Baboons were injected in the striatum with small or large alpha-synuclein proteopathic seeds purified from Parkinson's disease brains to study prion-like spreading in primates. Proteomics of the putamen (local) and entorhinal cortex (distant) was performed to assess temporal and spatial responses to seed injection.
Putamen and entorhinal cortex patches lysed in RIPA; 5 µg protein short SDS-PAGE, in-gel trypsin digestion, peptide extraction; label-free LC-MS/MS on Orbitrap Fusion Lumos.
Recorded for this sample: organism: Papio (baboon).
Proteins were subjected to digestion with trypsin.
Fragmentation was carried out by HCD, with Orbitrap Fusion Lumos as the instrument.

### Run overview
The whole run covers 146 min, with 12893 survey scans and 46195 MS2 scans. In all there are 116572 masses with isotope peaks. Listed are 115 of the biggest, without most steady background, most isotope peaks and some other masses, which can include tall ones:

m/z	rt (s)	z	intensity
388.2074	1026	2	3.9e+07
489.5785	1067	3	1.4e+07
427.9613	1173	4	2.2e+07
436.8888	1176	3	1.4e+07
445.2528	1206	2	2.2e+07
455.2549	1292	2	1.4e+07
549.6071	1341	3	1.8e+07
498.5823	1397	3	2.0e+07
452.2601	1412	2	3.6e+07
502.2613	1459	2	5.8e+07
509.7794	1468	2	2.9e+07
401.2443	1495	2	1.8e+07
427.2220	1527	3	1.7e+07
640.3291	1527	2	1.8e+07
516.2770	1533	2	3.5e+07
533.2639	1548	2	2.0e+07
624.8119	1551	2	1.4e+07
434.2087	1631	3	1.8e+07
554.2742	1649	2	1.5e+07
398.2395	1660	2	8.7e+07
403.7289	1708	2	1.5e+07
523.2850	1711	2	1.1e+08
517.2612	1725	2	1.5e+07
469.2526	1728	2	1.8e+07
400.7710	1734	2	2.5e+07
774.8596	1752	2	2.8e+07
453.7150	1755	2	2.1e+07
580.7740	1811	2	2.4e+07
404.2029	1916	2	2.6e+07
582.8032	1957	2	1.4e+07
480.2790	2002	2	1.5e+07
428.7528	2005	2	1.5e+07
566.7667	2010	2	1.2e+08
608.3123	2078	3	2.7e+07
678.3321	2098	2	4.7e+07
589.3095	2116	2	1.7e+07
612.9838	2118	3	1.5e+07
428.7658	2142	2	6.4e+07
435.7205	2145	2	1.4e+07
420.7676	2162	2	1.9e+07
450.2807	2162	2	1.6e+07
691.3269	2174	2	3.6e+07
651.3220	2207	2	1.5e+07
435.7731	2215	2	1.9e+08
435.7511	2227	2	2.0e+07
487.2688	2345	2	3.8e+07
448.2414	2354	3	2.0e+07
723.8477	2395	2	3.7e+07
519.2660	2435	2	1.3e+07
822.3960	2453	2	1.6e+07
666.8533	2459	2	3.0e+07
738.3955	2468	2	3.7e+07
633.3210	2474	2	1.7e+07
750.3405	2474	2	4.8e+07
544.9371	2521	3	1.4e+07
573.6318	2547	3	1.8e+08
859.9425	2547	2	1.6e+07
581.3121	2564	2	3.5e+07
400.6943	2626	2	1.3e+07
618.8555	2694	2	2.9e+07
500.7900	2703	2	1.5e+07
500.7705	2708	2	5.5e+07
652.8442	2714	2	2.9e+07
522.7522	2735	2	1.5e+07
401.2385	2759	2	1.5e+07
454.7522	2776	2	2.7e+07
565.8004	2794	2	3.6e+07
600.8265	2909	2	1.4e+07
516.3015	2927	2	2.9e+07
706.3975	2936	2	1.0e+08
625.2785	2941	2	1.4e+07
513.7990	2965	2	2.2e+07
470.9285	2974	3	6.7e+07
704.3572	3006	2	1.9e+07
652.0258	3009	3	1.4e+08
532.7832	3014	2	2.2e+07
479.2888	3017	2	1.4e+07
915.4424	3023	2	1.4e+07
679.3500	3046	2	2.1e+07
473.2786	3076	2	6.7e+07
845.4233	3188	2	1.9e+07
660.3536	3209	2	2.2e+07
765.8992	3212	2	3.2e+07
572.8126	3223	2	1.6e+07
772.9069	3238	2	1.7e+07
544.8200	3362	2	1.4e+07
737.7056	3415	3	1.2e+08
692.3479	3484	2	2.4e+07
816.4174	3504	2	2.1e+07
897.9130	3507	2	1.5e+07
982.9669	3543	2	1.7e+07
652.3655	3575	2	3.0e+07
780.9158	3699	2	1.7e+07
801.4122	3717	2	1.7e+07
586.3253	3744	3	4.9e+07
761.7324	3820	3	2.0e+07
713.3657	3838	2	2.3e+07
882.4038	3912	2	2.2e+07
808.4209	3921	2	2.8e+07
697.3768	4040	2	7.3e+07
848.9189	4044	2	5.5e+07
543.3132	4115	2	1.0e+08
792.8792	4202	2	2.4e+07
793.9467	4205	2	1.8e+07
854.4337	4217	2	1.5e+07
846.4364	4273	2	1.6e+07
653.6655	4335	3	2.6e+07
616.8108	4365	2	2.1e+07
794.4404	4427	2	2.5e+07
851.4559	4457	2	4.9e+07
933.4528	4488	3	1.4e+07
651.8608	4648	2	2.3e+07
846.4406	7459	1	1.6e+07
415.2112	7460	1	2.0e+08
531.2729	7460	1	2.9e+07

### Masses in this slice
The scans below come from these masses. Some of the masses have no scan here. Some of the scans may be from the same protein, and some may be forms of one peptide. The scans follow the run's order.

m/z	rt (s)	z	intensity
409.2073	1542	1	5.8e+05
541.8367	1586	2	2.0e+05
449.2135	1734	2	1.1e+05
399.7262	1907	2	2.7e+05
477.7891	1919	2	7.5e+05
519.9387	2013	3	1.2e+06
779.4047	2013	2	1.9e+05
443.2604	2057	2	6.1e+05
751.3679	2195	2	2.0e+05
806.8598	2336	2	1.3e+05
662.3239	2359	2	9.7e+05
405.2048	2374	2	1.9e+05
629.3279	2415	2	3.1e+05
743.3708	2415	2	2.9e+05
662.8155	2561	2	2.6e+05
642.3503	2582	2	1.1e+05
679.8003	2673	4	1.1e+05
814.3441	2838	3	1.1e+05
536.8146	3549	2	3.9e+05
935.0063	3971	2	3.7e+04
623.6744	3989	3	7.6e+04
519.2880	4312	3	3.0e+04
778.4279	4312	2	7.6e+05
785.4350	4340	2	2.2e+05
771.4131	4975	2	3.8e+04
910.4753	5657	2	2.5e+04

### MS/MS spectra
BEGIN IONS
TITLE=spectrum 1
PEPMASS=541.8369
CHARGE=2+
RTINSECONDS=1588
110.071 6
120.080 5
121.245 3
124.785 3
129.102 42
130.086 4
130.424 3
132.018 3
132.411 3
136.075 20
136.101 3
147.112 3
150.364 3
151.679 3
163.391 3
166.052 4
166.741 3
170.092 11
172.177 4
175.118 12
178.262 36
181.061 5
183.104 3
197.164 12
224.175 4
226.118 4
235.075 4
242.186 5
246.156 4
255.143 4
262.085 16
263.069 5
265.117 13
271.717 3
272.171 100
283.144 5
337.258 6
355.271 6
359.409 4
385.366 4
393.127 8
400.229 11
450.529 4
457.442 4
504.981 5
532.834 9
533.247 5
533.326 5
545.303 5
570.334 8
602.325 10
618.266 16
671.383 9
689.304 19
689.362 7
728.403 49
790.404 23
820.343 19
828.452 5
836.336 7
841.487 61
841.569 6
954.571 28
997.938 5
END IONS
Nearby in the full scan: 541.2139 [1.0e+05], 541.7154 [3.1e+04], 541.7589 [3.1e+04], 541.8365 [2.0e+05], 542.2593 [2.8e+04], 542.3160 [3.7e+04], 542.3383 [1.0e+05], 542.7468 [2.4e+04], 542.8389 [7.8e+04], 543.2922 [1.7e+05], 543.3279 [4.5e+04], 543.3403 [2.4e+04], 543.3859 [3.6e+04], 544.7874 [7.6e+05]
Proposed peptides:
  KLIGTAVPQR [90%]
  KLIGTAVQPR [5%]
Ions assigned for the first candidate: 841.49 y8+; 728.40 y7+; 954.57 y9+; 175.12 y1+; 400.23 y3+; 671.38 y6+; 532.83 prec-H2O++; 570.33 y5+; 355.27 b3+; 337.26 b3-H2O+; 242.19 b2+; 533.33 prec-NH3++; 224.18 b2-H2O+
Further peaks fit a co-eluting peptide: NM[Oxidation]MAAC[Carbamidomethyl]DPR (2+), giving 262.09 b2+; 272.17 y2+; 393.13 b3+; 618.27 y5+; 689.30 y6+; 820.34 y7+

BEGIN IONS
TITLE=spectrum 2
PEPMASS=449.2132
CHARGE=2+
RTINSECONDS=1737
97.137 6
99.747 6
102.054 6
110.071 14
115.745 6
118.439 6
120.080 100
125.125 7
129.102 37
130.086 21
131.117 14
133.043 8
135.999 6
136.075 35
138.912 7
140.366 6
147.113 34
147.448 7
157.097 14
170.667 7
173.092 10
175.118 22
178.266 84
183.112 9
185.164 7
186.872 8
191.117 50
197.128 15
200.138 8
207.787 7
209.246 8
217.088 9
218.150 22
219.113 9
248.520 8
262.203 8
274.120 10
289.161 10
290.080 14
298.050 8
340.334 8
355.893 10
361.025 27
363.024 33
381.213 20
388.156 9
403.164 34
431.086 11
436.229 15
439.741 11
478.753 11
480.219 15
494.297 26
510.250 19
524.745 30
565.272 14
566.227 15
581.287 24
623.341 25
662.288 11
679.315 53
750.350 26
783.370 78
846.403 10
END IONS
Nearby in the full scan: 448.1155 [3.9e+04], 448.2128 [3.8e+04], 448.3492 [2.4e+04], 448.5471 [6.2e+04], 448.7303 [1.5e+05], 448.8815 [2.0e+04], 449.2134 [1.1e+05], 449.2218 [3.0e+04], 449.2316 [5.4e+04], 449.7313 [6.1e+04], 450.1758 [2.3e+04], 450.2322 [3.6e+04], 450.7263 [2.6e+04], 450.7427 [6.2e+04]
Proposed peptides:
  FANEFNR [99%]
Ions assigned: 120.08 F immonium; 679.32 y5+; 191.12 a2+; 750.35 y6+; 175.12 y1+; 436.23 y3+; 565.27 y4+; 662.29 y5-NH3+; 289.16 y2+; 219.11 b2+; 102.05 E immonium
Further peaks fit a co-eluting peptide: IC[Carbamidomethyl]ELYAK (2+), giving 147.11 y1+; 218.15 y2+; 274.12 b2+; 381.21 y3+; 403.16 b3+; 494.30 y4+; 623.34 y5+; 783.37 y6+

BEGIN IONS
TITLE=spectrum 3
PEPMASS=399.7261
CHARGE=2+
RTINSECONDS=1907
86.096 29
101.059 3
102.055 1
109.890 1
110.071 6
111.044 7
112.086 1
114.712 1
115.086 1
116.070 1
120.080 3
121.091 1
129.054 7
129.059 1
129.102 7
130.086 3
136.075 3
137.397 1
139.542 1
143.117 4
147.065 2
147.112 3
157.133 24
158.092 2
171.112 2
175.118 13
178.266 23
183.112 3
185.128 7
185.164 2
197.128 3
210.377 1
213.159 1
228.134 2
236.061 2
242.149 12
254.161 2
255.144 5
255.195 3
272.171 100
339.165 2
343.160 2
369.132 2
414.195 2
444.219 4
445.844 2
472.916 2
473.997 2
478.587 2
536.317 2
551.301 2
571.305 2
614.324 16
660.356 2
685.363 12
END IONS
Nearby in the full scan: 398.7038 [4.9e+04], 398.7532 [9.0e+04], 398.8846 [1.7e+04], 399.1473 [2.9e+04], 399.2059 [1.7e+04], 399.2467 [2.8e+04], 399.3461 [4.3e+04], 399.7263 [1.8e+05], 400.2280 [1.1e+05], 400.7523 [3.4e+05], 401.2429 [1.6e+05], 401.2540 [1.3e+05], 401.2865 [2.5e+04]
Proposed peptides:
  LAGLGDPR [99%]
Ions assigned: 272.17 y2+; 86.10 L/I immonium; 157.13 a2+; 614.32 y6+; 175.12 y1+; 242.15 b3+; 685.36 y7+; 185.13 b2+; 255.14 y2-NH3+; 143.12 int. GL-CO; 444.22 y4+; 158.09 y1-NH3+; 254.16 y2-H2O+; 343.16 int. GLGD; 171.11 int. GL; 228.13 int. GLG; 112.09 R-NH3 immonium

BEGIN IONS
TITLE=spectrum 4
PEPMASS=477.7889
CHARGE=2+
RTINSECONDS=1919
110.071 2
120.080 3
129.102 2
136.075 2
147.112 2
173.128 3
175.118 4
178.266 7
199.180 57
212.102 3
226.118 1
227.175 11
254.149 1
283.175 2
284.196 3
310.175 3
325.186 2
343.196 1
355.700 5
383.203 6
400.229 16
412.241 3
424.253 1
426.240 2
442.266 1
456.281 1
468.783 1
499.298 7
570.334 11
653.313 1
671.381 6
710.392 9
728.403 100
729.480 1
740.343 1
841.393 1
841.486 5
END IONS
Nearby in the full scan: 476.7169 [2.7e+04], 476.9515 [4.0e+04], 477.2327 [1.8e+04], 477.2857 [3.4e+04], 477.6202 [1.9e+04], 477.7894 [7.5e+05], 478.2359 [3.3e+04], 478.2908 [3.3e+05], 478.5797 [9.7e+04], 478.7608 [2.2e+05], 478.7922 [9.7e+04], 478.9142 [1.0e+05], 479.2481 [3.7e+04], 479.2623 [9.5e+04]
Against scan 1, the neutral mass is about 128.10 Da lighter. Shared peaks include scan 1's y1+, y3+, y5+, y6+, y7+ and y8+. Moved by the same mass: that scan's b3+ to 227.18 (b2+ here).
Proposed peptides:
  LIGTAVPQR [99%]
Ions assigned: 728.40 y7+; 199.18 a2+; 400.23 y3+; 570.33 y5+; 227.18 b2+; 710.39 y7-H2O+; 499.30 y4+; 383.20 y3-NH3+; 671.38 y6+; 841.49 y8+; 355.70 y7-H2O++; 175.12 y1+; 412.24 y8-H2O++; 284.20 b3+; 325.19 int. VPQ; 468.78 prec-H2O++; 343.20 int. IGTA; 456.28 b5+; 226.12 int. PQ

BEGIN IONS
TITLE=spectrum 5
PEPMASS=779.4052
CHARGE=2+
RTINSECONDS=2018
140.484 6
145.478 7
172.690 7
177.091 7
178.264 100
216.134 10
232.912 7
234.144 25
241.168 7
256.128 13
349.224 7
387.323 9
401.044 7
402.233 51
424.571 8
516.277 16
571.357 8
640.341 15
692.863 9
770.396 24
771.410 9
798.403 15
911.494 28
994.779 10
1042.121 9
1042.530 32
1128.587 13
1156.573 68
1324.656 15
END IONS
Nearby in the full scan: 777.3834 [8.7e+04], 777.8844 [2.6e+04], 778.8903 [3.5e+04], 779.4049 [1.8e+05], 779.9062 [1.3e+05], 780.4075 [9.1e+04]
Proposed peptides:
  RPISADSAIMNPASK [90%]
Ions assigned: 1156.57 b11+; 402.23 y4+; 1042.53 b10+; 911.49 b9+; 234.14 y2+; 770.40 prec-H2O++; 516.28 y5+; 640.34 b6+; 1324.66 b13+; 798.40 b8+; 256.13 int. PAS; 216.13 y2-H2O+

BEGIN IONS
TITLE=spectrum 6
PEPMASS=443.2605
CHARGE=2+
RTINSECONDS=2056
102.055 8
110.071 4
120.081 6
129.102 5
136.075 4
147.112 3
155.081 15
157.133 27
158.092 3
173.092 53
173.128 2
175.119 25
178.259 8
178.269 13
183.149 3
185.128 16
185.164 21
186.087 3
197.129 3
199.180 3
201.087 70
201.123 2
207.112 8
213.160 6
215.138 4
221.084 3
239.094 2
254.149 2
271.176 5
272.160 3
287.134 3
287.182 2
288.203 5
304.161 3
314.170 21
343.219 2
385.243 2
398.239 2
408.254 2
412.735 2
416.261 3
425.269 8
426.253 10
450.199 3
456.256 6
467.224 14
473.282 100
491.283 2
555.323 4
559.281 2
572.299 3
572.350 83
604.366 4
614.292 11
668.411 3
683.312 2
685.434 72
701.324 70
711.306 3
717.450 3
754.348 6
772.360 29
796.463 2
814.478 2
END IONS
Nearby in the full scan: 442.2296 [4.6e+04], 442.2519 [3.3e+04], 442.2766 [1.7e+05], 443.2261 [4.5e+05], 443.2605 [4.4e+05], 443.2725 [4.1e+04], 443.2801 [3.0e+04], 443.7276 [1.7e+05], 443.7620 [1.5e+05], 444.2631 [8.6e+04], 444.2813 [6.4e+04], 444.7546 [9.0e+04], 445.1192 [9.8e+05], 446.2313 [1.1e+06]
Proposed peptides:
  AELVGQLR [99%]
Ions assigned: 473.28 y4+; 572.35 y5+; 685.43 y6+; 201.09 b2+; 173.09 a2+; 175.12 y1+; 314.17 b3+; 185.16 int. LV-CO; 102.06 E immonium; 456.26 y4-NH3+; 213.16 int. LV; 271.18 y2-NH3+; 288.20 y2+; 555.32 y5-NH3+; 416.26 y3+; 158.09 y1-NH3+; 186.09 int. GQ; 668.41 y6-NH3+; 796.46 y7-H2O+; 343.22 y6++; 814.48 y7+; 398.24 int. LVGQ

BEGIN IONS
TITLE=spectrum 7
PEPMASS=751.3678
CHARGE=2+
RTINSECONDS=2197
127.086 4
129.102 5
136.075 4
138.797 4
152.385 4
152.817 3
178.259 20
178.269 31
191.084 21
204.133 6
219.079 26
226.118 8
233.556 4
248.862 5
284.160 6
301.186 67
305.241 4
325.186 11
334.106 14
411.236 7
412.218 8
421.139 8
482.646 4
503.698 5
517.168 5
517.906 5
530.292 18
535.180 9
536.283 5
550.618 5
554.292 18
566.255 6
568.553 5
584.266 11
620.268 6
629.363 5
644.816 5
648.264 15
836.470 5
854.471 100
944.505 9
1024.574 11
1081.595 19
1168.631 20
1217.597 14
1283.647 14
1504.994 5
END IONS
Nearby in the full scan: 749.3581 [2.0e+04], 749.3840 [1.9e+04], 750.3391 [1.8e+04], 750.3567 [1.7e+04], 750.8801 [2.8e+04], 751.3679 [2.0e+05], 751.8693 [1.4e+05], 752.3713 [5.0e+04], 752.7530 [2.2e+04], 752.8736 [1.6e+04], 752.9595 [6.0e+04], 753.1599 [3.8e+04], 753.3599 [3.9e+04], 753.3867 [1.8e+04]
Proposed peptides:
  M[Oxidation]ADSGGLPQVTQPGK [99%]
Ions assigned: 854.47 y8+; 301.19 y3+; 219.08 b2+; 191.08 a2+; 1168.63 y12+; 1081.60 y11+; 530.29 y5+; 554.29 int. PQVTQ; 648.26 b7+; 1283.65 y13+; 334.11 b3+; 584.27 b7-CH4SO+; 325.19 int. PQV; 1024.57 y10+; 535.18 b6+; 421.14 b4+; 412.22 y4-NH3+; 226.12 int. PQ; 411.24 y4-H2O+; 620.27 a7+; 204.13 y2+; 284.16 y3-NH3+; 129.10 y1-H2O+; 629.36 y6+; 517.17 b6-H2O+

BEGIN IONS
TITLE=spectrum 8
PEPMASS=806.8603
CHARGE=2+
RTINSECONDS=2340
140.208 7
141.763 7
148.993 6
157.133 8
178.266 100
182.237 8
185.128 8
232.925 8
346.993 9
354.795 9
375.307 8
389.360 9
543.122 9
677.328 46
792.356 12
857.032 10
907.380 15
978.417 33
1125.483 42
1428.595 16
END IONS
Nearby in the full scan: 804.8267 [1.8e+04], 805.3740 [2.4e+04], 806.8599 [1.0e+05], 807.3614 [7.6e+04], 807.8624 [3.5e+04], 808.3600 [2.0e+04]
Proposed peptides:
  IASSEFADDPC[Carbamidomethyl]SSVK [90%]
Ions assigned: 677.33 y6+; 1125.48 y10+; 978.42 y9+; 1428.60 y13+; 907.38 y8+; 792.36 y7+; 157.13 a2+; 185.13 b2+

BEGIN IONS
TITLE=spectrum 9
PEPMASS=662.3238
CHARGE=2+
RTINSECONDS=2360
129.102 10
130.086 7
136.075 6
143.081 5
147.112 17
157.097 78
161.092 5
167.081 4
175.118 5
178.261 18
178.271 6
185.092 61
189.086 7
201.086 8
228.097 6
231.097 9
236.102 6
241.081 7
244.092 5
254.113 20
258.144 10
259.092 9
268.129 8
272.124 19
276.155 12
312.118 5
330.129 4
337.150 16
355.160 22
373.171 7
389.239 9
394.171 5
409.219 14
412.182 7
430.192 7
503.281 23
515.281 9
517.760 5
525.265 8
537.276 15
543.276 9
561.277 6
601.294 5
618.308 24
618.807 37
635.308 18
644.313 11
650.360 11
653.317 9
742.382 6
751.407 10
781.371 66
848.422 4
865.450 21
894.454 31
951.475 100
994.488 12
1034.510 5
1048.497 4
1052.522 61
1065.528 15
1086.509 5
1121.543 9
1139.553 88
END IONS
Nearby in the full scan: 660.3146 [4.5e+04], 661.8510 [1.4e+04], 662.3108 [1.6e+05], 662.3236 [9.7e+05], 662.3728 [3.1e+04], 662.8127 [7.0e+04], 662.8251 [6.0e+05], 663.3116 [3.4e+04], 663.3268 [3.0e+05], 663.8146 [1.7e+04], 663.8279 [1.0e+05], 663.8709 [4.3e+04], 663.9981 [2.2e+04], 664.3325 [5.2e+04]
Proposed peptides:
  SPSTGLYDNLEK [99%]
Ions assigned: 951.48 y8+; 1139.55 y10+; 157.10 a2+; 781.37 y6+; 1052.52 y9+; 185.09 b2+; 618.81 y11++; 894.45 y7+; 618.31 y5+; 503.28 y4+; 355.16 b4-H2O+; 254.11 b3-H2O+; 272.12 b3+; 147.11 y1+; 276.16 y2+; 129.10 y1-H2O+; 258.14 y2-H2O+; 515.28 a6+; 389.24 y3+; 1121.54 y10-H2O+; 653.32 prec-H2O++; 543.28 b6+; 525.27 b6-H2O+; 373.17 b4+; 130.09 y1-NH3+; 412.18 b5-H2O+; 189.09 int. ST; 430.19 b5+; 561.28 y10-H2O++; 136.08 Y immonium; 1034.51 y9-H2O+; 517.76 y9-H2O++; 161.09 int. ST-CO; 1048.50 b10+; 167.08 b2-H2O+
Further peaks fit a co-eluting peptide: EEAENTLQSFR (2+), giving 175.12 y1+; 259.09 b2+; 330.13 b3+; 409.22 y3+; 537.28 y4+; 650.36 y5+; 751.41 y6+; 865.45 y7+; 994.49 y8+; 1065.53 y9+

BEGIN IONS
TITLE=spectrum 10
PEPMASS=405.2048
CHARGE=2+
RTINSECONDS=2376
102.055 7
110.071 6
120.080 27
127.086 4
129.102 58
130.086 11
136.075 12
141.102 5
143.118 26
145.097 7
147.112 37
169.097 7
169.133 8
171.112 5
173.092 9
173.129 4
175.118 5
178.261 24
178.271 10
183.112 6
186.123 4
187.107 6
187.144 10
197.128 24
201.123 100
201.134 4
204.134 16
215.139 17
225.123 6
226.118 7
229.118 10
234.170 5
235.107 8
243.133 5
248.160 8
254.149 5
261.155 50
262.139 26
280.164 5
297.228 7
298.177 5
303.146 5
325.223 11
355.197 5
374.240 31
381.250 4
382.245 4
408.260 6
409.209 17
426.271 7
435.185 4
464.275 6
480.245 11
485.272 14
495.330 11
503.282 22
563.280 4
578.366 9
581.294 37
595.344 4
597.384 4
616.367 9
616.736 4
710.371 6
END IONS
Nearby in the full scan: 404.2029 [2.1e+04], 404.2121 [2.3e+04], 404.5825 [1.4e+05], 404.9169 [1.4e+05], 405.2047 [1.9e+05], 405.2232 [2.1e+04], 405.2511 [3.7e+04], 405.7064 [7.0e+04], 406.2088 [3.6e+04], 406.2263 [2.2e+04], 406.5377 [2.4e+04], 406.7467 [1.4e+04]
Proposed peptides:
  DLTAFDK [98%]
Ions assigned: 201.12 a2+; 129.10 y1-H2O+; 581.29 y5+; 147.11 y1+; 120.08 F immonium; 262.14 y2+; 409.21 y3+; 480.25 y4+; 130.09 y1-NH3+; 229.12 b2+; 563.28 y5-H2O+; 435.19 int. TAFD
Further peaks fit a co-eluting peptide: GIKPVTLELGGK (3+), giving 171.11 b2+; 204.13 y2+; 261.16 y3+; 374.24 y4+; 495.33 b5+; 503.28 y5+; 616.37 y6+

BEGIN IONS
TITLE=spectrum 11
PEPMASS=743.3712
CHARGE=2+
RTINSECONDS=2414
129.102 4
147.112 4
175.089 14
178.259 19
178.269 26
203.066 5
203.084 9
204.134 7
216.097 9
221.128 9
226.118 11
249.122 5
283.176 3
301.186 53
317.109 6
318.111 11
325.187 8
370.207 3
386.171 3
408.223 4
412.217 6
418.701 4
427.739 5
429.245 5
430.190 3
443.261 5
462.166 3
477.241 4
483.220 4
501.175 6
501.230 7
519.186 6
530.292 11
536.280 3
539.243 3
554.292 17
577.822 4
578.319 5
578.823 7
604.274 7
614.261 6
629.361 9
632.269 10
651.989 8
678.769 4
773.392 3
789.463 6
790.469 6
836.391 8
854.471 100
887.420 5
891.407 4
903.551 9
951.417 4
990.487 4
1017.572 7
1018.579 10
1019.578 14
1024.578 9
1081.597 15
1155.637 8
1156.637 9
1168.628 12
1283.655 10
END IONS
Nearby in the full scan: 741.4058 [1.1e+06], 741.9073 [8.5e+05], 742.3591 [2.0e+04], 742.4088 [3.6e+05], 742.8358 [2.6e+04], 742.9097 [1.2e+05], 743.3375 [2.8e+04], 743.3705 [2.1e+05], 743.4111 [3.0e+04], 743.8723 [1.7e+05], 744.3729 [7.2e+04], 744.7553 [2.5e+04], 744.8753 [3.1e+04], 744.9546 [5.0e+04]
Compared with scan 7, this peptide measures about 15.99 Da lighter. Shared peaks include scan 7's y3+, y5+, y6+, y8+, y10+, y11+, y12+ and y13+. Shifted by that mass: scan 7's b2+ to 203.08, b3+ to 318.11, b6+ to 519.19, b7+ to 632.27.
Proposed peptides:
  MADSGGLPQVTQPGK [99%]
Ions assigned: 854.47 y8+; 301.19 y3+; 554.29 int. PQVTQ; 1081.60 y11+; 175.09 a2+; 1168.63 y12+; 318.11 b3+; 530.29 y5+; 226.12 int. PQ; 632.27 b7+; 1283.66 y13+; 203.08 b2+; 629.36 y6+; 1024.58 y10+; 325.19 int. PQV; 604.27 a7+; 204.13 y2+; 317.11 int. DSGG; 519.19 b6+; 614.26 b7-H2O+; 501.18 b6-H2O+; 412.22 y4-NH3+; 427.74 y8++; 429.25 y4+; 203.07 int. DS; 147.11 y1+; 129.10 y1-H2O+; 462.17 b5+; 283.18 y3-H2O+; 370.21 y7-H2O++

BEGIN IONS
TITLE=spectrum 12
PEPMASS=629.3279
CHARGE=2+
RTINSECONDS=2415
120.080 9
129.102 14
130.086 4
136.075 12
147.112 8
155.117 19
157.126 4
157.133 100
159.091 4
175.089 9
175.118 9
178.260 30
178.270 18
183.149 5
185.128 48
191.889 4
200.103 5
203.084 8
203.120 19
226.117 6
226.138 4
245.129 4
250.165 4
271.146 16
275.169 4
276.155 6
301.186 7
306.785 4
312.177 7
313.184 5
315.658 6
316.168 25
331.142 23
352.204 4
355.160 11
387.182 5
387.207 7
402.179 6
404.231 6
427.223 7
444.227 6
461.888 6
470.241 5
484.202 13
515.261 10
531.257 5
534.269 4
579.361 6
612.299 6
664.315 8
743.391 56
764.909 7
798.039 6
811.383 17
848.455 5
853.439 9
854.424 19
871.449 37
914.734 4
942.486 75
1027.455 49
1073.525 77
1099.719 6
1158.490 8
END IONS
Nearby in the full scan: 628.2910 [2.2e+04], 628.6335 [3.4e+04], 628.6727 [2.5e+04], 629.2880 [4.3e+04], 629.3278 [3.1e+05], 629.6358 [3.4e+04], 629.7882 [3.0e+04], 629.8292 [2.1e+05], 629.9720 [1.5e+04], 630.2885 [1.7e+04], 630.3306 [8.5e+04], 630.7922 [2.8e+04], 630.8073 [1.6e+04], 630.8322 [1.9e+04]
Proposed peptides:
  AIMAQLPQEEK [99%]
Ions assigned: 157.13 a2+; 1073.53 y9+; 942.49 y8+; 743.39 y6+; 185.13 b2+; 871.45 y7+; 316.17 b3+; 331.14 int. MAQ; 854.42 y7-NH3+; 129.10 y1-H2O+; 484.20 int. PQEE; 355.16 int. PQE; 515.26 b5+; 853.44 y7-H2O+; 175.09 int. MA-CO; 203.08 int. MA; 147.11 y1+; 427.22 y7-H2O++; 387.21 b4+; 315.66 y5++; 276.16 y2+; 444.23 int. IMAQ; 226.12 int. PQ; 612.30 y5-H2O+; 200.10 int. AQ; 313.18 int. AQL; 387.18 y3-H2O+; 245.13 int. IM; 130.09 y1-NH3+

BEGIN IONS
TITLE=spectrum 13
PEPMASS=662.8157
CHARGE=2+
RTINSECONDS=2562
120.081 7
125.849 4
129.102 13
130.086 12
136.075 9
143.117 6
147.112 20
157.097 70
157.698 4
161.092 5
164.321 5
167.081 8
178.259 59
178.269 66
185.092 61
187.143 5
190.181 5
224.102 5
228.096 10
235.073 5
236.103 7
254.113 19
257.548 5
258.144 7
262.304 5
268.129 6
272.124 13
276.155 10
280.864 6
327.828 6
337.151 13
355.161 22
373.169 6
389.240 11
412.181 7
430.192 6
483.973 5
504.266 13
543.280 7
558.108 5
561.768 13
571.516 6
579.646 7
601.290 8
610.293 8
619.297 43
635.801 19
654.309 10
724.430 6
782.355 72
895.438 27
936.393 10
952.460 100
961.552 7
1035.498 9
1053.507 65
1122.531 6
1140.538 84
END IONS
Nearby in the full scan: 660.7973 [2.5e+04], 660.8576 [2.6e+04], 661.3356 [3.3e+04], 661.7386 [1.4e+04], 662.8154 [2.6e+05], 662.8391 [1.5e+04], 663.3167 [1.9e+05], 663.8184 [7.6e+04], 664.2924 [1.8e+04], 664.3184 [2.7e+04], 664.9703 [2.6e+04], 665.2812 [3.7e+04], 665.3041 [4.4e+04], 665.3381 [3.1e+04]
Compared with scan 9, this peptide measures about 0.98 Da heavier. Recurring here: scan 9's b2+, b3+, b4+, b5+, b6+, y1+, y2+ and y3+. Shifted by that mass: that scan's y4+ to 504.27, y5+ to 619.30, y6+ to 782.36, y7+ to 895.44, y8+ to 952.46.
Proposed peptides:
  SPSTGLYDN[Deamidated]LEK [99%]
Ions assigned: 952.46 y8+; 1140.54 y10+; 782.36 y6+; 157.10 a2+; 1053.51 y9+; 185.09 b2+; 619.30 y5+; 895.44 y7+; 355.16 b4-H2O+; 147.11 y1+; 254.11 b3-H2O+; 272.12 b3+; 504.27 y4+; 129.10 y1-H2O+; 561.77 y10-H2O++; 130.09 y1-NH3+; 389.24 y3+; 276.16 y2+; 936.39 b9+; 654.31 prec-NH3++; 1035.50 y9-H2O+; 136.08 Y immonium; 610.29 y11-H2O++; 167.08 b2-H2O+; 258.14 y2-H2O+; 543.28 b6+; 412.18 b5-H2O+; 373.17 b4+; 430.19 b5+; 1122.53 y10-H2O+

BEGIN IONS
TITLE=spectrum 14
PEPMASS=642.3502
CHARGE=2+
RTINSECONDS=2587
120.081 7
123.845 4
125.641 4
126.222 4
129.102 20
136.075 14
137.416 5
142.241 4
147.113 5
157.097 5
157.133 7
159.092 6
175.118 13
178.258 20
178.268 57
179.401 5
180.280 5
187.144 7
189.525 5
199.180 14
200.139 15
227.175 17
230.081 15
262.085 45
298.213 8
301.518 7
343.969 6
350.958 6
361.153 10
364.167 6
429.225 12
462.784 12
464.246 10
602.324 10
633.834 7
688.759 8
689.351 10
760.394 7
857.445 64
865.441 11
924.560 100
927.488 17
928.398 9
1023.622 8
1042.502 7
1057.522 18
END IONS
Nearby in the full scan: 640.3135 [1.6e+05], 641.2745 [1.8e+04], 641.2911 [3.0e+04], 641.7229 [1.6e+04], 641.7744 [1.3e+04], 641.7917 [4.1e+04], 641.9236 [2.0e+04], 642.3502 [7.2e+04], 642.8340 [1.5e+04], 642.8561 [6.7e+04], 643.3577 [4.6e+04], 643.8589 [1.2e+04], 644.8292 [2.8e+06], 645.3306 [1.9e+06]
Proposed peptides:
  LLAEPAGGLTGER [99%]
Ions assigned: 857.45 y9+; 1057.52 y11+; 227.18 b2+; 199.18 a2+; 175.12 y1+; 429.23 y9++; 689.35 y7+; 298.21 b3+; 633.83 prec-NH3++; 760.39 y8+

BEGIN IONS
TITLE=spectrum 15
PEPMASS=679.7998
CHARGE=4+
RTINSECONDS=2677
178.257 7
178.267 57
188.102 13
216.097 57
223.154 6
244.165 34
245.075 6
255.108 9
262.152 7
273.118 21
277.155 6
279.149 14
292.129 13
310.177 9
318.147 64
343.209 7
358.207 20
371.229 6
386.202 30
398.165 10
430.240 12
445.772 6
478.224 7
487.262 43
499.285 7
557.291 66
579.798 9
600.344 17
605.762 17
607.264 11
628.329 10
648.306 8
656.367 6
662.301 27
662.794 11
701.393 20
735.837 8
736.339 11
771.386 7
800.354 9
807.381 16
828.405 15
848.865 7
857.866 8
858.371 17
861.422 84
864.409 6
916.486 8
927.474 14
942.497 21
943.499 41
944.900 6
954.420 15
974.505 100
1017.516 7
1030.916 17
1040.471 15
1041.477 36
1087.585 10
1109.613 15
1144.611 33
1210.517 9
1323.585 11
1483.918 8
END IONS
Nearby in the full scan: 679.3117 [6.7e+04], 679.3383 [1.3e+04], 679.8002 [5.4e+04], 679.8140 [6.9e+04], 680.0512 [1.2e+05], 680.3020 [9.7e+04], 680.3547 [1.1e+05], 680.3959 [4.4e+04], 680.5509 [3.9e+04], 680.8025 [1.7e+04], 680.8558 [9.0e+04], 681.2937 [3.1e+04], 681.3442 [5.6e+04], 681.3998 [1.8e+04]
Proposed peptides:
  YKDSAQRDDMIFED[Methyl]C[Carbamidomethyl]GDVPSEPK [35%]
Ions assigned: 557.29 y5+; 244.17 y2+; 386.20 y7++; 662.30 b11++; 605.76 b10++; 1030.92 b17++; 828.41 y8+; 279.15 y5++; 736.34 b12++ iso1; 1323.59 b11+; 1210.52 b10+; 800.35 b13++; 735.84 b12++; 771.39 y7+; 656.37 y6+; 944.90 b15++

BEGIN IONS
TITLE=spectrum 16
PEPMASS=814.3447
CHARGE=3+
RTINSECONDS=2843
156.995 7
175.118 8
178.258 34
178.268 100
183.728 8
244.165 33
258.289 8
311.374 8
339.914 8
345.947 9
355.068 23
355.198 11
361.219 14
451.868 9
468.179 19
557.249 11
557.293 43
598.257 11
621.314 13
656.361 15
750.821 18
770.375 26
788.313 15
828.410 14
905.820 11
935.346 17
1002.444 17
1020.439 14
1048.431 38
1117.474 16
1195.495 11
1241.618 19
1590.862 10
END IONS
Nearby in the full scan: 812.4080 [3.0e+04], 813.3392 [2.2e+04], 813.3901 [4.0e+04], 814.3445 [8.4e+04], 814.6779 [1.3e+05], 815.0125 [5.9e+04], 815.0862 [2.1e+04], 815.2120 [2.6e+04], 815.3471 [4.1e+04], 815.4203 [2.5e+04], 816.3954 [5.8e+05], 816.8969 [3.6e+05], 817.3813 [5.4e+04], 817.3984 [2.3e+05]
Proposed peptides:
  DSAQRDDM[Oxidation]IFEDC[Propionamide]GDVPSEPK [90%]
Ions assigned: 557.29 y5+; 1048.43 b9+; 244.17 y2+; 468.18 b8++; 935.35 b8+; 1002.44 y9+; 1117.47 y10+; 788.31 b7+; 656.36 y6+; 1020.44 y17++; 828.41 y8+; 1195.50 b10+; 598.26 b10++; 355.20 y3-H2O+

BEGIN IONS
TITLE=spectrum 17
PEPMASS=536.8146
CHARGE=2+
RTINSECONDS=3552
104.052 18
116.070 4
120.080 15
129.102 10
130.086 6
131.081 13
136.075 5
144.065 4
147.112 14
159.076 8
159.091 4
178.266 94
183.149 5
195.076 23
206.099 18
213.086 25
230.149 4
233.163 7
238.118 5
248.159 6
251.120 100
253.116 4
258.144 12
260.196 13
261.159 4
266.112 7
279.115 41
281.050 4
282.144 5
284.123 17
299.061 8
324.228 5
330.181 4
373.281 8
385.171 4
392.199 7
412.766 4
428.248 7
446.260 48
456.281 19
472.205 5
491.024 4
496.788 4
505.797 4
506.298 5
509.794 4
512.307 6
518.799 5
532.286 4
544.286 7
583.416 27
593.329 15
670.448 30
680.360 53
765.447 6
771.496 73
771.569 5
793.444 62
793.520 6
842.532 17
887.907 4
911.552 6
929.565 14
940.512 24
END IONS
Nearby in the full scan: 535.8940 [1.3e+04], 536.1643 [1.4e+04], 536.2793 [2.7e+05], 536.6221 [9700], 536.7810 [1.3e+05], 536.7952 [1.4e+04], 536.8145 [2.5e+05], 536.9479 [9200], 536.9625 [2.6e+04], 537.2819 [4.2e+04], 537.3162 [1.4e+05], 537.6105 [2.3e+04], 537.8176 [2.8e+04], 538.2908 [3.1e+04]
Proposed peptides:
  [Acetyl]-TSATSPIILK [99%]
Ions assigned: 771.50 y7+; 670.45 y6+; 583.42 y5+; 213.09 b2-H2O+; 456.28 y9-H2O++; 842.53 y8+; 284.12 b3-H2O+; 929.57 y9+; 147.11 y1+; 260.20 y2+; 129.10 y1-H2O+; 373.28 y3+; 130.09 y1-NH3+; 911.55 y9-H2O+; 324.23 int. PII; 472.21 b5-H2O+; 385.17 b4-H2O+; 412.77 y8-H2O++; 144.07 b1+; 116.07 a1+
Further peaks fit a co-eluting peptide: MFLSFPTTK (2+), giving 248.16 y2+; 279.12 b2+; 392.20 b3+; 446.26 y4+; 593.33 y5+; 680.36 y6+; 793.44 y7+; 940.51 y8+

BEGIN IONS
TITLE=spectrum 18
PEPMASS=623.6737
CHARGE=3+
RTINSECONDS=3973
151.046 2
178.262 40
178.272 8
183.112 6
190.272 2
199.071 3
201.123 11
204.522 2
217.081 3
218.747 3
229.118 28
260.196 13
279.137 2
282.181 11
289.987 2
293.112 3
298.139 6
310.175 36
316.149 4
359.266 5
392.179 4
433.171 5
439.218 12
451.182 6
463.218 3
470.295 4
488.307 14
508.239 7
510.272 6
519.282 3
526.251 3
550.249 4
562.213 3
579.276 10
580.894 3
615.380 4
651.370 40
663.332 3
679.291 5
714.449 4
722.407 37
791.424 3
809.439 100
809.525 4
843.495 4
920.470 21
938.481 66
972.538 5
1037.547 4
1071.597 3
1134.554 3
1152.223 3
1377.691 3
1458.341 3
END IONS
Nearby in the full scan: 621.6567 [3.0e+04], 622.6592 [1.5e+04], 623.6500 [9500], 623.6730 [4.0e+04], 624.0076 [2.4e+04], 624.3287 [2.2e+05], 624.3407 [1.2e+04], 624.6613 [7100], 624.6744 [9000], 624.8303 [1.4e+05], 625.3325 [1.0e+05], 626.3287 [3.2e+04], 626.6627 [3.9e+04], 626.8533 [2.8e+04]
Proposed peptides:
  LQQTQAQVEEVVDIIR [90%]
Ions assigned: 972.54 y8+; 615.38 y5+; 843.50 y7+; 714.45 y6+; 1071.60 y9+

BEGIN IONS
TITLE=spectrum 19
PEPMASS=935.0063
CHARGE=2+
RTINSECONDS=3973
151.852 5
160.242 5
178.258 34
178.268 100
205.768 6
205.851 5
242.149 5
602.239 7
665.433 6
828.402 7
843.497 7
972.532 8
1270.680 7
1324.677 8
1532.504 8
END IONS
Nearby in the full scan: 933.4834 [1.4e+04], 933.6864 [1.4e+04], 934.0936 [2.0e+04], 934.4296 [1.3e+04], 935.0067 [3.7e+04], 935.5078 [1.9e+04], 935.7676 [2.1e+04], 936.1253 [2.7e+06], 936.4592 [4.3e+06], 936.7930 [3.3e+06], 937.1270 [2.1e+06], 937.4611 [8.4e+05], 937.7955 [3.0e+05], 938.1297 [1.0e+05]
Proposed peptides:
  LQQTQAQVEEVVDIIR [90%]
Ions assigned: 972.53 y8+; 1270.68 y11+; 843.50 y7+; 242.15 b2+

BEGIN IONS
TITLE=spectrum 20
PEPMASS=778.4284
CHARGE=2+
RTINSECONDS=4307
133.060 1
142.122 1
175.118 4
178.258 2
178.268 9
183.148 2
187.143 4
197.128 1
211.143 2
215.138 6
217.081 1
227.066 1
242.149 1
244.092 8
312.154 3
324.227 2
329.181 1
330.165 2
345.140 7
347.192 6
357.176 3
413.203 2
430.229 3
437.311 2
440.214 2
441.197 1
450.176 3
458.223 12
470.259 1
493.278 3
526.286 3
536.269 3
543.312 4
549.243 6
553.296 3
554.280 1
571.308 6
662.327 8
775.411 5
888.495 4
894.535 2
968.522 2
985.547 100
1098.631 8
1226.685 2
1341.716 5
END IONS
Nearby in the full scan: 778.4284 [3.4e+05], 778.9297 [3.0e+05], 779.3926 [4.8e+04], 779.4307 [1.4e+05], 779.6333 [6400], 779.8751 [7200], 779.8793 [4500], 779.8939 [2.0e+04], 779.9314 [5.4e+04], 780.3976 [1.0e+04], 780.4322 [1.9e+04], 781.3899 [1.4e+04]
Proposed peptides:
  LTDQLPLIIVC[Carbamidomethyl]DR [99%]
Ions assigned: 985.55 y8+; 458.22 b4+; 1098.63 y9+; 662.33 y5+; 244.09 int. DQ; 345.14 int. TDQ; 215.14 b2+; 549.24 y4+; 571.31 b5+; 775.41 y6+; 1341.72 y11+; 543.31 a5+; 888.50 y7+; 187.14 a2+; 175.12 y1+; 450.18 y3+; 312.15 b3-H2O+; 553.30 b5-H2O+; 430.23 a4+; 357.18 int. DQL; 493.28 y8++; 324.23 int. LPL; 330.17 b3+; 211.14 int. LP; 894.54 b8+; 968.52 y8-NH3+; 437.31 int. LPLI; 440.21 b4-H2O+; 183.15 int. LP-CO; 1226.69 y10+; 197.13 b2-H2O+; 441.20 b4-NH3+; 217.08 int. TD; 242.15 int. QL; 554.28 b5-NH3+

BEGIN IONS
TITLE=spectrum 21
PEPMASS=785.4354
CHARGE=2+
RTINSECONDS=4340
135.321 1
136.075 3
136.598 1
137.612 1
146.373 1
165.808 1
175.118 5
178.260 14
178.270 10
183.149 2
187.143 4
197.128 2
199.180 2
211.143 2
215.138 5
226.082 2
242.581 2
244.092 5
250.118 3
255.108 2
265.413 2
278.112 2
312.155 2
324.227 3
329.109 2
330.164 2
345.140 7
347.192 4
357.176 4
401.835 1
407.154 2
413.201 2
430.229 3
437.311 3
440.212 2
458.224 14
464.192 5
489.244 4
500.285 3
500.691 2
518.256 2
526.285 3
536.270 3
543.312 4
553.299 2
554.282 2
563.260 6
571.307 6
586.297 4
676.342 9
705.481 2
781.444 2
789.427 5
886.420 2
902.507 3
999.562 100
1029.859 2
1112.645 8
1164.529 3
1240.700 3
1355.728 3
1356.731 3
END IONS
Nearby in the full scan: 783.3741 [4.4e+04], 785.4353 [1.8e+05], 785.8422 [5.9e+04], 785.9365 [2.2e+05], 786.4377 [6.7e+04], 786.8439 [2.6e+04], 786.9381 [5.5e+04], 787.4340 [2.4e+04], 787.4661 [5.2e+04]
Proposed peptides: unknown

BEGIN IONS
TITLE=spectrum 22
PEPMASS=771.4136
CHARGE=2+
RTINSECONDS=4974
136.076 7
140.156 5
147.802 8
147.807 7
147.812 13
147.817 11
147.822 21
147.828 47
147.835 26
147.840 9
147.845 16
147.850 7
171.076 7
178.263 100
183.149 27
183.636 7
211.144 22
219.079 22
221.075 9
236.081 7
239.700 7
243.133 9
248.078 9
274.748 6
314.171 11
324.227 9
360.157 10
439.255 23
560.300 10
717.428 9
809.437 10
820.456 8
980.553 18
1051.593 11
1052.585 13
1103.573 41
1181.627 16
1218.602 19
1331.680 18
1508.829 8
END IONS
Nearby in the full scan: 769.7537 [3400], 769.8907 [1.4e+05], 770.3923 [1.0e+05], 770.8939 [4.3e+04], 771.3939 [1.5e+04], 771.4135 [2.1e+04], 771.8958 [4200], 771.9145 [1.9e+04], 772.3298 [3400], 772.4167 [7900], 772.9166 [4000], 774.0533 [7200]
Proposed peptides:
  PILDPADFLGLQDK [90%]
Ions assigned: 1103.57 y10+; 183.15 a2+; 439.26 b4+; 211.14 b2+; 1218.60 y11+; 1331.68 y12+; 560.30 y5+; 324.23 b3+; 820.46 y7+

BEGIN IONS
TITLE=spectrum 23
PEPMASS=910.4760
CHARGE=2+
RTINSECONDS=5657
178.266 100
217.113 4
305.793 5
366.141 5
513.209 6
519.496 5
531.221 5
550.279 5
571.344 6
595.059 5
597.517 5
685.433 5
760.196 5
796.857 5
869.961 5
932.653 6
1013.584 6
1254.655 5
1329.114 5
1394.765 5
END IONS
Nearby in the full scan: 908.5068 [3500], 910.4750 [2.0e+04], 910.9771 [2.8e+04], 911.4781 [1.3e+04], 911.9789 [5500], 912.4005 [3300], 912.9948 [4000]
Proposed peptides:
  [Gln->pyro-Glu]-QNASFLYETVLPVVEK [60%]
Ions assigned: 571.34 y5+; 513.21 b5-H2O+; 1013.58 y9+; 366.14 b4-H2O+; 531.22 b5+

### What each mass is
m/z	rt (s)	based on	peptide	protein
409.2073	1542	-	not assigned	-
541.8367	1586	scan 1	KLIGTAVPQR	MAPRE3
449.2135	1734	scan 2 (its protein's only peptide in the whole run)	FANEFNR	RIPK1 (rests on one peptide)
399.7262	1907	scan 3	LAGLGDPR	NDRG4
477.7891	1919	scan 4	LIGTAVPQR	MAPRE3
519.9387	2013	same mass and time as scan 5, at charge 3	RPISADSAIMNPASK	CLTC
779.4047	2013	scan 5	RPISADSAIMNPASK	CLTC
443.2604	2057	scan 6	AELVGQLR	LHPP
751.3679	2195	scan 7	M[Oxidation]ADSGGLPQVTQPGK	NDRG4
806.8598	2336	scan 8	IASSEFADDPC[Carbamidomethyl]SSVK	CTNNA2
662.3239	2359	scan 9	SPSTGLYDNLEK	SIRT2
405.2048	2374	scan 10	DLTAFDK	LTA4H
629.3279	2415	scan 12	AIMAQLPQEEK	CTNNA2
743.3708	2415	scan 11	MADSGGLPQVTQPGK	NDRG4
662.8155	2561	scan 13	SPSTGLYDN[Deamidated]LEK	SIRT2
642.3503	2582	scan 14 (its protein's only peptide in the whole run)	LLAEPAGGLTGER	ITPK1 (rests on one peptide)
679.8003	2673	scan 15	YKDSAQRDDMIFED[Methyl]C[Carbamidomethyl]GDVPSEPK (only a guess)	ATP1B1, if the peptide is right
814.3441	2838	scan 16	DSAQRDDM[Oxidation]IFEDC[Propionamide]GDVPSEPK	ATP1B1
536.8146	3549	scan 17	[Acetyl]-TSATSPIILK	CTNNA2
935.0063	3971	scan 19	LQQTQAQVEEVVDIIR	VAMP1
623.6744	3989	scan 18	LQQTQAQVEEVVDIIR	VAMP1
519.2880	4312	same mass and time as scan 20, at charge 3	LTDQLPLIIVC[Carbamidomethyl]DR	CLTC
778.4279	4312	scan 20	LTDQLPLIIVC[Carbamidomethyl]DR	CLTC
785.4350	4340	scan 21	not assigned	-
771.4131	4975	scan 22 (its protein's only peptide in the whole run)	PILDPADFLGLQDK	FDXR (rests on one peptide)
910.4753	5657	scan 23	[Gln->pyro-Glu]-QNASFLYETVLPVVEK (uncertain)	EXOC8, if the peptide is right

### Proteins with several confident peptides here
- Scans 1 and 4: 2 peptides of Microtubule-associated protein RP/EB family member 1 (MAPRE3, A0A8I5N549, Papio anubis). These scans cover residues 151-160 of its 291 residues.
- Scans 3, 7 and 11: 2 peptides of Protein NDRG4 (NDRG4, A0A2I3LPF6, Papio anubis). These scans cover residues 85-92 and 357-371 of its 449 residues.
- Scans 5 and 20: 2 peptides of Clathrin heavy chain (CLTC, A0A096P4W8, Papio anubis). These scans cover residues 64-78 and 772-784 of its 1679 residues.
- Scans 8, 12 and 17: 3 peptides of Catenin alpha-2 (CTNNA2, A0A2I3M703, Papio anubis). These scans cover residues 2-11, 105-119 and 670-680 of its 953 residues.